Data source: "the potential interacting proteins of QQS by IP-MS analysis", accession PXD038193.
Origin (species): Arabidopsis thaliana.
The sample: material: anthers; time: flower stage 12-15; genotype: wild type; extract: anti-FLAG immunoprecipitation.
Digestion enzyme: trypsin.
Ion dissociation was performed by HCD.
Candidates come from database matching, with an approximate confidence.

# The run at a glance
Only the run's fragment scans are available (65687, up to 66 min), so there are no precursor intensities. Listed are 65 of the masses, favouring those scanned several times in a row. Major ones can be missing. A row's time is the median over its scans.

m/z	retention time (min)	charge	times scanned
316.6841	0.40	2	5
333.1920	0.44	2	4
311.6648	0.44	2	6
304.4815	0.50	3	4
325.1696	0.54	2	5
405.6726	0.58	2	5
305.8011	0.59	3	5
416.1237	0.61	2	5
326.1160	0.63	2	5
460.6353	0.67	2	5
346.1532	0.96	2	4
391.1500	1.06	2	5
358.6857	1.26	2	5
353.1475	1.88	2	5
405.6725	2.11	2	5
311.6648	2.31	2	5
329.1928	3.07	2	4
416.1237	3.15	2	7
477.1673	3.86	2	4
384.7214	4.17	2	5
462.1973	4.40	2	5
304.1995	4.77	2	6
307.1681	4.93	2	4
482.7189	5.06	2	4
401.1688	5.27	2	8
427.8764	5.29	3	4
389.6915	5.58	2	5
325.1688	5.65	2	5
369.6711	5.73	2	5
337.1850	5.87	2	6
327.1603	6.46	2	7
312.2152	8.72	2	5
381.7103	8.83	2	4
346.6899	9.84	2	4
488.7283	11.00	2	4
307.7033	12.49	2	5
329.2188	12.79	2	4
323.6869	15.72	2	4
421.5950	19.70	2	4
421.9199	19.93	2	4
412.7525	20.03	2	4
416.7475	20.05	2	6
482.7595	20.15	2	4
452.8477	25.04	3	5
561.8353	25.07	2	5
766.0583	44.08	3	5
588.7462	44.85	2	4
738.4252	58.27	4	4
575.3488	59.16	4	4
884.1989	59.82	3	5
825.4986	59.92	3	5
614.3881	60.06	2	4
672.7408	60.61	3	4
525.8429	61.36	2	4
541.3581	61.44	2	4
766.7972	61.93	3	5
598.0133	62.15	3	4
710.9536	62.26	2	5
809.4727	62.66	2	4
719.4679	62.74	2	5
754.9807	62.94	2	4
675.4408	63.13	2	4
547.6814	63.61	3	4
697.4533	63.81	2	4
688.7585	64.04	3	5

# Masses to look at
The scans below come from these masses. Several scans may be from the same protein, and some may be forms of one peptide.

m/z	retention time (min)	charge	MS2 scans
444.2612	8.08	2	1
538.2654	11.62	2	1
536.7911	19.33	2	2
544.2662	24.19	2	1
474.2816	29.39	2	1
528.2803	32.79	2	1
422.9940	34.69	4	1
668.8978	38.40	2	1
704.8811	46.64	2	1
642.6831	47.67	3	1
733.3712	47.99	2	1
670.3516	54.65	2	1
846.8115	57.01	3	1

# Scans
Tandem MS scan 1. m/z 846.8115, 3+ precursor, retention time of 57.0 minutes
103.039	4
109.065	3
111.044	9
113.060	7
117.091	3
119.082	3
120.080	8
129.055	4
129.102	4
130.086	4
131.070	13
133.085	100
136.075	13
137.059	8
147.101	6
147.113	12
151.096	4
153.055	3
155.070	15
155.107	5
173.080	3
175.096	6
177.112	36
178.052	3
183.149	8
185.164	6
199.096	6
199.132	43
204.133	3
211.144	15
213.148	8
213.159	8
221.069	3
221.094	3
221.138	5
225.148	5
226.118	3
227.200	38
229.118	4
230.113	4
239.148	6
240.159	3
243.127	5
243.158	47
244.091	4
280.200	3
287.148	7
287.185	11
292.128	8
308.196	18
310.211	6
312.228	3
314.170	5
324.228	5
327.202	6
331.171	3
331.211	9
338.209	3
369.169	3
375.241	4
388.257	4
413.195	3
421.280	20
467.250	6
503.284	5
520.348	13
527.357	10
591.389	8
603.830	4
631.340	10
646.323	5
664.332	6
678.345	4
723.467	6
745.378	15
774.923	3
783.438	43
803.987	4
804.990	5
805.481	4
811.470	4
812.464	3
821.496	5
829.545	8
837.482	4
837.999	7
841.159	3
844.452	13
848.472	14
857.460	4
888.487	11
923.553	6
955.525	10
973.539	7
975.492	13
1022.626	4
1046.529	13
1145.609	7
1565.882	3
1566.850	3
What each peak is: 129.102 -> y1-H2O; 130.086 -> y1-NH3; 136.075 -> Imm-Y; 147.113 -> y1; 244.091 -> GAD internal; 292.128 -> b2; 308.196 -> PPI internal; 310.211 -> PLV internal; 324.228 -> LPL internal; 388.257 -> y3; 421.280 -> PPIL internal; 503.284 -> y4; 520.348 -> PPILV internal; 591.389 -> PPILVA internal; 631.340 -> y6; 646.323 -> b6-H2O; 664.332 -> b6; 745.378 -> y7; 774.923 -> y15-NH3++; 783.438 -> y15++; 844.452 -> y8; 955.525 -> b9-H2O; 973.539 -> b9; 975.492 -> y9; 1046.529 -> y10; 1145.609 -> y11; 1565.882 -> y15
Putative peptide: YQATSLPLVPPILVAMVNGADQIK - 90%
From: Peroxisomal OPC-8:0-CoA ligase 1 (4CLL5, Q84P21)

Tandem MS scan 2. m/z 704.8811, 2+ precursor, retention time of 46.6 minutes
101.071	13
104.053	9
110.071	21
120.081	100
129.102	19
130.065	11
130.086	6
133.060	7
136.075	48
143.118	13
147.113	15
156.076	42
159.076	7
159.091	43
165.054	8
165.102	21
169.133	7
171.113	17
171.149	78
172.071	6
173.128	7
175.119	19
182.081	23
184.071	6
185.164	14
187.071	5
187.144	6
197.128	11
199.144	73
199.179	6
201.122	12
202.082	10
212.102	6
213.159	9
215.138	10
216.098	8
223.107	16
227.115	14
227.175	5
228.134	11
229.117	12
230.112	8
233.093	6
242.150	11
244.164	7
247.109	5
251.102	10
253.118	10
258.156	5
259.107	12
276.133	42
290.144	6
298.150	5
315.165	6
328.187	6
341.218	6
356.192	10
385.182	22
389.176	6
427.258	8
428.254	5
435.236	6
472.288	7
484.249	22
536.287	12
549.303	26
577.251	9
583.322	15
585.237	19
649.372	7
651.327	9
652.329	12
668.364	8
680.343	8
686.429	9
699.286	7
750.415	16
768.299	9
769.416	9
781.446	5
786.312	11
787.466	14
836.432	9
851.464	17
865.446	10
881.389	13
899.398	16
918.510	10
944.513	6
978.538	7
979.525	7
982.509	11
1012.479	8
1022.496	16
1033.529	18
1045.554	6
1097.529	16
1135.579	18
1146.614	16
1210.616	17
What each peak is: 104.053 -> Imm-M; 171.149 -> a2; 175.119 -> y1; 199.144 -> b2; 258.156 -> y2-CH4SO; 328.187 -> VLD internal; 427.258 -> b4; 435.236 -> y3; 472.288 -> y4-CH4SO; 536.287 -> y4; 649.372 -> y5; 750.415 -> y6; 787.466 -> y7-CH4SO; 851.464 -> y7; 918.510 -> y8-CH4SO; 982.509 -> y8; 1033.529 -> y9-CH4SO; 1097.529 -> y9; 1146.614 -> y10-CH4SO; 1210.616 -> y10
Putative peptide: VVLDMTTLTIM[+15.9949]R - 99%
From: 26S proteasome regulatory subunit 10B homolog A (RPT4A, Q9SEI3) (or a close relative)
Another precursor seems to contribute: FQLGEGVMPASFK (2+, m/z 705.86): 147.113 -> y1; 276.133 -> b2; 549.303 -> y5; 680.343 -> y6; 836.432 -> y8; 1022.496 -> y10; 1135.579 -> y11

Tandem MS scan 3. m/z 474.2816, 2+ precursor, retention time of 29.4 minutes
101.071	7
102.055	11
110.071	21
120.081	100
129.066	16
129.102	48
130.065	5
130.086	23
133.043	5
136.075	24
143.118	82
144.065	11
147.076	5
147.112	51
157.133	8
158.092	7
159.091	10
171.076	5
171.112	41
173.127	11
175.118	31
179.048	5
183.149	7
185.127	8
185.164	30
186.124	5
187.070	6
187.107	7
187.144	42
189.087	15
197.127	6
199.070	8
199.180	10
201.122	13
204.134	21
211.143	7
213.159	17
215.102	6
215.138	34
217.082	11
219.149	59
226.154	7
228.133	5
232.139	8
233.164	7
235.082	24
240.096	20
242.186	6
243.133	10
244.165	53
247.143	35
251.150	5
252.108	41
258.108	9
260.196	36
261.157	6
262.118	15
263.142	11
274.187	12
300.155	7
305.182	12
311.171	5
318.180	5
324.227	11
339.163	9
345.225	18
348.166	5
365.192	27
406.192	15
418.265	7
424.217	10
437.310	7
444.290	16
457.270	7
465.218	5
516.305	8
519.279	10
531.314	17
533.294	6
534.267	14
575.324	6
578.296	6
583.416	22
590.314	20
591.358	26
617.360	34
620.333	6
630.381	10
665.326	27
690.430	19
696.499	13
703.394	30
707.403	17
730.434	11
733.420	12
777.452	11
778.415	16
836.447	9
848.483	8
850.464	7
What each peak is: 120.081 -> Imm-F; 129.102 -> y1-H2O; 130.086 -> y1-NH3; 143.118 -> a2; 147.112 -> y1; 171.112 -> b2; 226.154 -> y2-H2O; 244.165 -> y2; 318.180 -> b3; 531.314 -> y5; 630.381 -> y6; 777.452 -> y7; 848.483 -> y8
Putative peptide: VAFVSSIPK - 99%
From: Peroxisomal OPC-8:0-CoA ligase 1 (4CLL5, Q84P21)
Another precursor seems to contribute: GLISC[+57.0215]ITGK (2+, m/z 474.76): 204.134 -> y2; 305.182 -> y3; 418.265 -> y4; 578.296 -> y5; 665.326 -> y6; 778.415 -> y7

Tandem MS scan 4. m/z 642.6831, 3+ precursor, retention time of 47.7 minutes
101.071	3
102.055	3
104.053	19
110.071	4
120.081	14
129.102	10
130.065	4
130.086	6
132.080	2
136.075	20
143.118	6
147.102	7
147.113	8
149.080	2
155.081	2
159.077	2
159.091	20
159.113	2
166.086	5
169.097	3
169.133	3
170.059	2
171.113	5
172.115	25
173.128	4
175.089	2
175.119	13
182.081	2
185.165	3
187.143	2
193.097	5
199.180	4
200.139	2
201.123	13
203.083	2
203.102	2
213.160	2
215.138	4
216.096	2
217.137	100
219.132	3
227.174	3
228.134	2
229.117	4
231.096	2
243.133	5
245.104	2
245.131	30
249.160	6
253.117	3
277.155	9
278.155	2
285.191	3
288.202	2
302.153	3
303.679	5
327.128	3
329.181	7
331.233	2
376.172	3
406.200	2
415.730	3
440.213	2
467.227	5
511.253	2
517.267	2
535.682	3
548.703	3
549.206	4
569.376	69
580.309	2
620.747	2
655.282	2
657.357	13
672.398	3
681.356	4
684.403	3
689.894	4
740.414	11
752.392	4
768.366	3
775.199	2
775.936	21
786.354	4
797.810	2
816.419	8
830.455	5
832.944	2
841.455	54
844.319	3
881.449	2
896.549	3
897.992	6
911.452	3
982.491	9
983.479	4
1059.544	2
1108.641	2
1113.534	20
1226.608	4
What each peak is: 104.053 -> Imm-M; 169.097 -> PA internal; 175.089 -> MA-CO internal; 175.119 -> y1; 185.165 -> VL-CO internal; 199.180 -> LL-CO internal; 201.123 -> LD-CO internal; 203.083 -> MA internal; 213.160 -> VL internal; 216.096 -> TN internal; 217.137 -> a2; 227.174 -> LL internal; 229.117 -> LD internal; 245.131 -> b2; 285.191 -> y5++; 288.202 -> y2; 376.172 -> b3; 569.376 -> y5; 684.403 -> y6; 689.894 -> y12++; 740.414 -> y13++; 775.936 -> y14++; 832.944 -> y15-NH3++; 841.455 -> y15++; 896.549 -> y8; 897.992 -> y16++; 1108.641 -> y10
Putative peptide: MIMATNRPDVLDPALLR - 99%
From: 26S proteasome regulatory subunit 10B homolog A (RPT4A, Q9SEI3) (or a close relative)

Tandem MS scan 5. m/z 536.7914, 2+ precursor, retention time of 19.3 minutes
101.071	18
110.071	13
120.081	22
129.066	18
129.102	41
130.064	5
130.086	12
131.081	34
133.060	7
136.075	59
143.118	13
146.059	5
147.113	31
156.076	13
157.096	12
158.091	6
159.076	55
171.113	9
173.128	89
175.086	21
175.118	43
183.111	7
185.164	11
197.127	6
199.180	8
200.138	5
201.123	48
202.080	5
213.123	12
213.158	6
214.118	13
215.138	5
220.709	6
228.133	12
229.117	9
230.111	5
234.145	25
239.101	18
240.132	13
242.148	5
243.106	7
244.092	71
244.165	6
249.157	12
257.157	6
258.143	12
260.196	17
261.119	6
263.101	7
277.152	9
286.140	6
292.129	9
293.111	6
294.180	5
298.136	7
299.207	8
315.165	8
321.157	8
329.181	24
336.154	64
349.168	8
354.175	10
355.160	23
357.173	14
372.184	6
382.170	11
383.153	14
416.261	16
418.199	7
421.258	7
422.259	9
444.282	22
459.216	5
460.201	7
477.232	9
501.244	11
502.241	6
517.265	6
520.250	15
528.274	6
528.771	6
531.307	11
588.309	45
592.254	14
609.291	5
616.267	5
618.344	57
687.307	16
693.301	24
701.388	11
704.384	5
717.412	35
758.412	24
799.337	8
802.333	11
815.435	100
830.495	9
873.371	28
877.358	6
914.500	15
What each peak is: 101.071 -> Imm-Q; 131.081 -> a2; 158.091 -> y1-NH3; 159.076 -> b2; 175.118 -> y1; 214.118 -> VGG internal; 228.133 -> AVG internal; 240.132 -> b3-H2O; 258.143 -> b3; 286.140 -> LGD internal; 315.165 -> b4; 354.175 -> b5-H2O; 357.173 -> DQI internal; 372.184 -> b5; 416.261 -> y3; 528.274 -> precursor-NH3++; 528.771 -> precursor-NH3++ isotope; 588.309 -> y5; 701.388 -> y6; 758.412 -> y7; 815.435 -> y8; 914.500 -> y9
Putative peptide: SAVGGLGDQIR - 99%
From: 26S proteasome regulatory subunit 10B homolog A (RPT4A, Q9SEI3) (or a close relative)

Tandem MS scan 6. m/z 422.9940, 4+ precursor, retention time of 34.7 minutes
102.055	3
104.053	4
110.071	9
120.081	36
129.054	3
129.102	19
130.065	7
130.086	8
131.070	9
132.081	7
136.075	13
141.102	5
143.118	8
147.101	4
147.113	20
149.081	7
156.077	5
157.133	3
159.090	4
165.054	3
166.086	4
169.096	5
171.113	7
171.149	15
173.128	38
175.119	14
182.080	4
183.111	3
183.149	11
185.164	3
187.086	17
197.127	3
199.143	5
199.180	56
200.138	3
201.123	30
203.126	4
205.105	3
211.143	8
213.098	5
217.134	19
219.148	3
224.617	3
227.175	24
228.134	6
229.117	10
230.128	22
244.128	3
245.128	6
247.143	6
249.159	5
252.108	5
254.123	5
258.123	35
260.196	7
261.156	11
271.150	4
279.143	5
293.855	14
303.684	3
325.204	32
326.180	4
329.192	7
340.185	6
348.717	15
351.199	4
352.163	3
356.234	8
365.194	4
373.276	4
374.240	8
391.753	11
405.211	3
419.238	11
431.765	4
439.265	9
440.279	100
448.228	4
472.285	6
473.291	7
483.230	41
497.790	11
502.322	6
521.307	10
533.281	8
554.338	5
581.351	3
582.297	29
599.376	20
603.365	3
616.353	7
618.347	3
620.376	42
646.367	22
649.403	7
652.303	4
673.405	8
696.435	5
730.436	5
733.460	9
What each peak is: 175.119 -> y1; 254.123 -> b2-NH3; 271.150 -> b2; 293.855 -> y8+++; 329.192 -> y3; 356.234 -> y6++; 391.753 -> y7++; 431.765 -> y8-NH3++; 440.279 -> y8++; 483.230 -> b4; 497.790 -> y9++; 554.338 -> y10++; 581.351 -> y5-NH3; 582.297 -> b5
Putative peptide: NRPDVLDPALLRPGR - 99%
From: 26S proteasome regulatory subunit 10B homolog A (RPT4A, Q9SEI3) (or a close relative)

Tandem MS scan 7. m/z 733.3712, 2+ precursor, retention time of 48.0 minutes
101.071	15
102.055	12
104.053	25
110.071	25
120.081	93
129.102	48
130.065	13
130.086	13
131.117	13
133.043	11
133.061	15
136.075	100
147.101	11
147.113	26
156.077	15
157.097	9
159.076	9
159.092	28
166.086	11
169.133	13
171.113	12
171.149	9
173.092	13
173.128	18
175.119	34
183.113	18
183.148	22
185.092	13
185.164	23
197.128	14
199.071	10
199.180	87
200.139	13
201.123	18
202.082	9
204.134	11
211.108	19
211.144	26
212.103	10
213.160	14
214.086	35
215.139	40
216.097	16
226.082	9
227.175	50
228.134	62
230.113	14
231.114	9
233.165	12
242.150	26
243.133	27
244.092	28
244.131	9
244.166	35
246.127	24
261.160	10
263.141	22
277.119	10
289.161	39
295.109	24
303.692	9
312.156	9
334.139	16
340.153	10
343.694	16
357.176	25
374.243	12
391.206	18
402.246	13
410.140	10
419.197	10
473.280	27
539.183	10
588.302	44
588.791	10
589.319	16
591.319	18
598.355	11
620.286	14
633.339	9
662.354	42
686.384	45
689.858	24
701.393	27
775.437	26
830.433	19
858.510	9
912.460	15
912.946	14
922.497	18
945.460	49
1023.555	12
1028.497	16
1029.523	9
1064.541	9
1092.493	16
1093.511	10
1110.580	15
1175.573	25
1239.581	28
What each peak is: 102.055 -> Imm-E; 104.053 -> Imm-M; 120.081 -> Imm-F; 175.119 -> y1; 199.180 -> a2; 227.175 -> b2; 228.134 -> IGG internal; 242.150 -> AIG internal; 289.161 -> y3; 357.176 -> DAIG internal; 374.243 -> b3; 402.246 -> y4; 410.140 -> FM[+15.9949]D internal; 473.280 -> y5; 588.302 -> y6; 620.286 -> y11++; 701.393 -> y7; 830.433 -> y8; 945.460 -> y9; 1028.497 -> y10-CH4SO; 1092.493 -> y10; 1175.573 -> y11-CH4SO
Putative peptide: IIFM[+15.9949]DEIDAIGGR - 99%
From: 26S proteasome regulatory subunit 10B homolog A (RPT4A, Q9SEI3) (or a close relative)

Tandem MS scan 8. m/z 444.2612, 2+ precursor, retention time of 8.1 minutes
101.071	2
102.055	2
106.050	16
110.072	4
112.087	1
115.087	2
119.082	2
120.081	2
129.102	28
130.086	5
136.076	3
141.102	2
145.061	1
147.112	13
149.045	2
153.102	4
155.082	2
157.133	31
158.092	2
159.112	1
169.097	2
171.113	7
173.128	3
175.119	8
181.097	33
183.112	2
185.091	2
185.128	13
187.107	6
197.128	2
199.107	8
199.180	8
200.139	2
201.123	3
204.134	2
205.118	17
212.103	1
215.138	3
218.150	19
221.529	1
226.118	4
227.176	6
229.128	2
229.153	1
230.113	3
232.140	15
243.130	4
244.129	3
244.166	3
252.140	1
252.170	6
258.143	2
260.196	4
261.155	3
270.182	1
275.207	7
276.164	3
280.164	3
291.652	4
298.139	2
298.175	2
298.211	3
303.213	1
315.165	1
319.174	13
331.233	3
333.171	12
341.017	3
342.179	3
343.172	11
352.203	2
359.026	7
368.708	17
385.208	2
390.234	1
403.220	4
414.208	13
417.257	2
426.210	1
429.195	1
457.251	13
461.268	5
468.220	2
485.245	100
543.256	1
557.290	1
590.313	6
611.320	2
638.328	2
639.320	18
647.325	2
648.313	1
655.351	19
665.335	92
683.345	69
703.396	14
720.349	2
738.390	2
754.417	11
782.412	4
What each peak is: 102.055 -> Imm-E; 129.102 -> y1-H2O; 130.086 -> y1-NH3; 147.112 -> y1; 157.133 -> a2; 185.128 -> b2; 275.207 -> y2; 298.211 -> b3; 352.203 -> y6++; 390.234 -> y3; 461.268 -> y4; 590.313 -> y5; 703.396 -> y6
Putative peptide: AILEADKK - 85%

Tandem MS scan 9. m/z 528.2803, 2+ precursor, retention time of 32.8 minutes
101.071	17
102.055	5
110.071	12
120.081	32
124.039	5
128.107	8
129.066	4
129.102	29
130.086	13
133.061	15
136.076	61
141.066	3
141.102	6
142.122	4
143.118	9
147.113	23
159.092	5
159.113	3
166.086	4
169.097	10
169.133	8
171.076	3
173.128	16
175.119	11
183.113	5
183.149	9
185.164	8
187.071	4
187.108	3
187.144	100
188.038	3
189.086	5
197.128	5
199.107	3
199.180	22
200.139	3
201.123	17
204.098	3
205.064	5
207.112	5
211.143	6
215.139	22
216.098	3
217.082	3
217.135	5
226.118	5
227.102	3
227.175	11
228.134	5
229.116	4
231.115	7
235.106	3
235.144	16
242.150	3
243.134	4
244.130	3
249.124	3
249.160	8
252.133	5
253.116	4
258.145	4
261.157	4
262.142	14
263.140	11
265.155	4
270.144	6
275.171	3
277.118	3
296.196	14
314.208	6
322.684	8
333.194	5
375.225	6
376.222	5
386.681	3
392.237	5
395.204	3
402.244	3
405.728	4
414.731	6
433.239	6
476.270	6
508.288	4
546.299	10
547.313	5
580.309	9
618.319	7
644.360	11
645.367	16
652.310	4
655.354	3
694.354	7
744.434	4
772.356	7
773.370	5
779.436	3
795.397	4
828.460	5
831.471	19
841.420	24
What each peak is: 101.071 -> Imm-Q; 120.081 -> Imm-F; 129.102 -> y1-H2O; 130.086 -> y1-NH3; 147.113 -> y1; 187.144 -> a2; 197.128 -> b2-H2O; 215.139 -> b2; 258.145 -> y2-NH3; 275.171 -> y2; 376.222 -> y3; 433.239 -> y4; 580.309 -> y5; 694.354 -> y6; 841.420 -> y7
Putative peptide: TIFNFGTQK - 99%
From: Pyrophosphate-energized vacuolar membrane proton pump 1 (AVP1, P31414)

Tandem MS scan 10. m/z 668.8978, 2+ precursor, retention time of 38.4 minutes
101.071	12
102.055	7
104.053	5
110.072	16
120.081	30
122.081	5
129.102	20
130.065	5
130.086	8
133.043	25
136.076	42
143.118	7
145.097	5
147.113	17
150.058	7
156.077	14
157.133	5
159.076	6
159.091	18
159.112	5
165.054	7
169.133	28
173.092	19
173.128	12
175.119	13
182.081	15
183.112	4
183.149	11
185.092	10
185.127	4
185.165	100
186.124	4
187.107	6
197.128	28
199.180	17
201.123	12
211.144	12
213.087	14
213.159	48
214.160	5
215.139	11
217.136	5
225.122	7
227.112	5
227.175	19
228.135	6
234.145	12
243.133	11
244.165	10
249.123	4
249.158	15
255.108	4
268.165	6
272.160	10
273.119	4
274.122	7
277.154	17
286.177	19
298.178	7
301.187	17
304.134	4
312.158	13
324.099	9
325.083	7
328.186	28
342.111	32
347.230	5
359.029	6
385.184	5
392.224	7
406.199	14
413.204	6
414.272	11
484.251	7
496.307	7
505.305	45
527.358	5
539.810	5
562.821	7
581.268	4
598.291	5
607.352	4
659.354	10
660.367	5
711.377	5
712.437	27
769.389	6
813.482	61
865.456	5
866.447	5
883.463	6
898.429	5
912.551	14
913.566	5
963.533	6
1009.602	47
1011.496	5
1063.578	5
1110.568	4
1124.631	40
What each peak is: 101.071 -> Imm-Q; 129.102 -> y1-H2O; 130.086 -> y1-NH3; 147.113 -> y1; 185.165 -> a2; 213.159 -> b2; 244.165 -> y2; 268.165 -> LGP internal; 298.178 -> PVT internal; 301.187 -> y3; 312.158 -> VDP internal; 328.186 -> b3; 413.204 -> DPVT internal; 414.272 -> y4; 505.305 -> y10++; 527.358 -> y5; 562.821 -> y11++; 712.437 -> y7; 813.482 -> y8; 912.551 -> y9; 1009.602 -> y10; 1124.631 -> y11
Putative peptide: IVDPVTGQILGPK - 99%
From: Peroxisomal OPC-8:0-CoA ligase 1 (4CLL5, Q84P21)

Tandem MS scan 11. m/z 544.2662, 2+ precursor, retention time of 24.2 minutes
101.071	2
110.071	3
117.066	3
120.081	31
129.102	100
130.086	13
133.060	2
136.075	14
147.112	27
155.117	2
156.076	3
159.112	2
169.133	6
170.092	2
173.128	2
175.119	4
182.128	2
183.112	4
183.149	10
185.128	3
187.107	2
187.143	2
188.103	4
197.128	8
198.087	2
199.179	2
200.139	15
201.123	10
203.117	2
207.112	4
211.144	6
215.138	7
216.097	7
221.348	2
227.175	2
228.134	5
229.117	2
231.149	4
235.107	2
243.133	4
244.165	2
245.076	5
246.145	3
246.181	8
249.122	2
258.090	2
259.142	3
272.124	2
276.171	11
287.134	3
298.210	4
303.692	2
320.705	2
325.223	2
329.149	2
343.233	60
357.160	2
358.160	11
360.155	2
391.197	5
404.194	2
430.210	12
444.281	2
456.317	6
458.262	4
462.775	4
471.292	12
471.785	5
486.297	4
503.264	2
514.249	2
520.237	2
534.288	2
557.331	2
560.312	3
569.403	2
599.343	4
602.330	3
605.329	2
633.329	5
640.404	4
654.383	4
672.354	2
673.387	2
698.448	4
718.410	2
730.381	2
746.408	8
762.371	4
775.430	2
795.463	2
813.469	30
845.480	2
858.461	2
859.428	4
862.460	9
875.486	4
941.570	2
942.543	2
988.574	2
What each peak is: 129.102 -> y1-H2O; 130.086 -> y1-NH3; 147.112 -> y1; 201.123 -> a2; 229.117 -> b2; 244.165 -> y2; 404.194 -> y3; 430.210 -> y7++; 503.264 -> y4; 602.330 -> y5; 762.371 -> y6; 859.428 -> y7
Putative peptide: DIPC[+57.0215]VVC[+57.0215]PK - 90%
From: S-alkyl-thiohydroximate lyase SUR1 (SUR1, Q9SIV0)
Another precursor seems to contribute: FKDEIIPVK (2+, m/z 544.82): 246.181 -> y2; 276.171 -> b2; 343.233 -> y3; 391.197 -> b3; 456.317 -> y4; 520.237 -> b4; 569.403 -> y5; 746.408 -> b6; 813.469 -> y7

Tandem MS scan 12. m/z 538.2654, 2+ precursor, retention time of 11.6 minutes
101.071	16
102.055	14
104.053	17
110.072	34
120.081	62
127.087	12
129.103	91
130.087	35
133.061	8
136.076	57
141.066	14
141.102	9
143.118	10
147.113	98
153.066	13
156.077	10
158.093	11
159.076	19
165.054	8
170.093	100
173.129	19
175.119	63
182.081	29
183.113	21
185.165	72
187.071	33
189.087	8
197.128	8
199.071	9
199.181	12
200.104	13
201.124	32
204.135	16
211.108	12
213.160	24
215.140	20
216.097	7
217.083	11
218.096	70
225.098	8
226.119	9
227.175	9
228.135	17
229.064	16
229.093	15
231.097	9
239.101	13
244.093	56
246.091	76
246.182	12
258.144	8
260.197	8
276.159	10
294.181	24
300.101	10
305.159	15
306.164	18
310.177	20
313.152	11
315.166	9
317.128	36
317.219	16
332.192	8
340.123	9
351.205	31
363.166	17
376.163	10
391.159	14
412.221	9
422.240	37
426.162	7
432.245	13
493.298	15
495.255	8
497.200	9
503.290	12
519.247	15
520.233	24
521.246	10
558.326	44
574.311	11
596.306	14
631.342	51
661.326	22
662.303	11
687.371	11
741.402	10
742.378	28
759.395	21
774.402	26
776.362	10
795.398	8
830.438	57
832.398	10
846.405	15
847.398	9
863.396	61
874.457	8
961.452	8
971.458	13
What each peak is: 101.071 -> Imm-Q; 104.053 -> Imm-M; 129.103 -> y1-H2O; 130.087 -> y1-NH3; 147.113 -> y1; 200.104 -> GAA internal; 218.096 -> a2; 229.064 -> b2-NH3; 246.091 -> b2; 246.182 -> y2; 300.101 -> b3-NH3; 317.128 -> b3; 317.219 -> y3; 432.245 -> y4; 631.342 -> y7; 742.378 -> y8-NH3; 759.395 -> y8; 830.438 -> y9
Putative peptide: NMAQGAADAVK - 99%
From: Uncharacterized protein (A0MEC3)

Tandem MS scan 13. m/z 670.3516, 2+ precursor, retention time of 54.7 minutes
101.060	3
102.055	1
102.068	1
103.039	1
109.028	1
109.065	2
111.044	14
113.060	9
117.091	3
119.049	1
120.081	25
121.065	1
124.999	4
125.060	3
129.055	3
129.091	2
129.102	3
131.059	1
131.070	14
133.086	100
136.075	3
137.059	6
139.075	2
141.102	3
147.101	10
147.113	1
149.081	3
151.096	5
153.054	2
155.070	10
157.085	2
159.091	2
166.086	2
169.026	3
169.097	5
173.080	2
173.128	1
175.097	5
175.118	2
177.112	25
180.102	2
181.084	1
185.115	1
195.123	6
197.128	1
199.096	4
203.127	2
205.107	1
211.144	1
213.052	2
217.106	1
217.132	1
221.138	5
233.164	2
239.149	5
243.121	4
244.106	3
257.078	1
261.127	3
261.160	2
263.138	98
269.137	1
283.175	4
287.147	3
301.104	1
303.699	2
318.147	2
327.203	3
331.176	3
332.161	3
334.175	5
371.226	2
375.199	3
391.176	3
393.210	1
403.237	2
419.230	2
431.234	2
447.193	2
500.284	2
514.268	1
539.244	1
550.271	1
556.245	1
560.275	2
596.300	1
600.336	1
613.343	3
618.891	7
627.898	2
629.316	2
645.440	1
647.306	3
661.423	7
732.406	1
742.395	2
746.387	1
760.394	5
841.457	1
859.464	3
What each peak is: 102.055 -> Imm-E; 120.081 -> Imm-F; 166.086 -> y1; 197.128 -> b2-CH4SO; 261.127 -> b2; 263.138 -> y2; 318.147 -> M[+15.9949]AV internal; 332.161 -> b3; 334.175 -> y3; 403.237 -> a4; 431.234 -> b4; 447.193 -> M[+15.9949]AVE internal; 560.275 -> b5; 647.306 -> b6; 760.394 -> b7; 841.457 -> b8-H2O; 859.464 -> b8
Putative peptide: LM[+15.9949]AVESLVFAPF - 99%
From: Pyrophosphate-energized vacuolar membrane proton pump 1 (AVP1, P31414)

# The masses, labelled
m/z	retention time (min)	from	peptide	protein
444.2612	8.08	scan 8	AILEADKK	-
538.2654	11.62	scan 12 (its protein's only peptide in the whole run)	NMAQGAADAVK	Uncharacterized protein (A0MEC3) (rests on one peptide)
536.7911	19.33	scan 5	SAVGGLGDQIR	RPT4A (or a close relative)
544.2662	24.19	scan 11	DIPC[+57.0215]VVC[+57.0215]PK	SUR1
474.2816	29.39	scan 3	VAFVSSIPK	4CLL5
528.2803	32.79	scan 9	TIFNFGTQK	AVP1
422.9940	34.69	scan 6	NRPDVLDPALLRPGR	RPT4A (or a close relative)
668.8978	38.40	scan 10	IVDPVTGQILGPK	4CLL5
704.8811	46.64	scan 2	VVLDMTTLTIM[+15.9949]R	RPT4A (or a close relative)
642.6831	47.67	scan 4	MIMATNRPDVLDPALLR	RPT4A (or a close relative)
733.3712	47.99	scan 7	IIFM[+15.9949]DEIDAIGGR	RPT4A (or a close relative)
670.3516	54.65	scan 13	LM[+15.9949]AVESLVFAPF	AVP1
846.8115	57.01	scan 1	YQATSLPLVPPILVAMVNGADQIK	4CLL5

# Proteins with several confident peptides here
- Scans 1, 3 and 10: 3 peptides of Peroxisomal OPC-8:0-CoA ligase 1 (4CLL5, Q84P21). These scans cover residues 278-301, 375-387 and 517-525 of its 546 residues.
- Scans 2, 4, 5, 6 and 7: 5 peptides of 26S proteasome regulatory subunit 10B homolog A (RPT4A, Q9SEI3). These scans cover residues 104-115, 139-149, 235-247 and 281-300 of its 399 residues. Each could also come from a close relative.
- Scans 9 and 13: 2 peptides of Pyrophosphate-energized vacuolar membrane proton pump 1 (AVP1, P31414). These scans cover residues 393-401 and 747-758 of its 770 residues.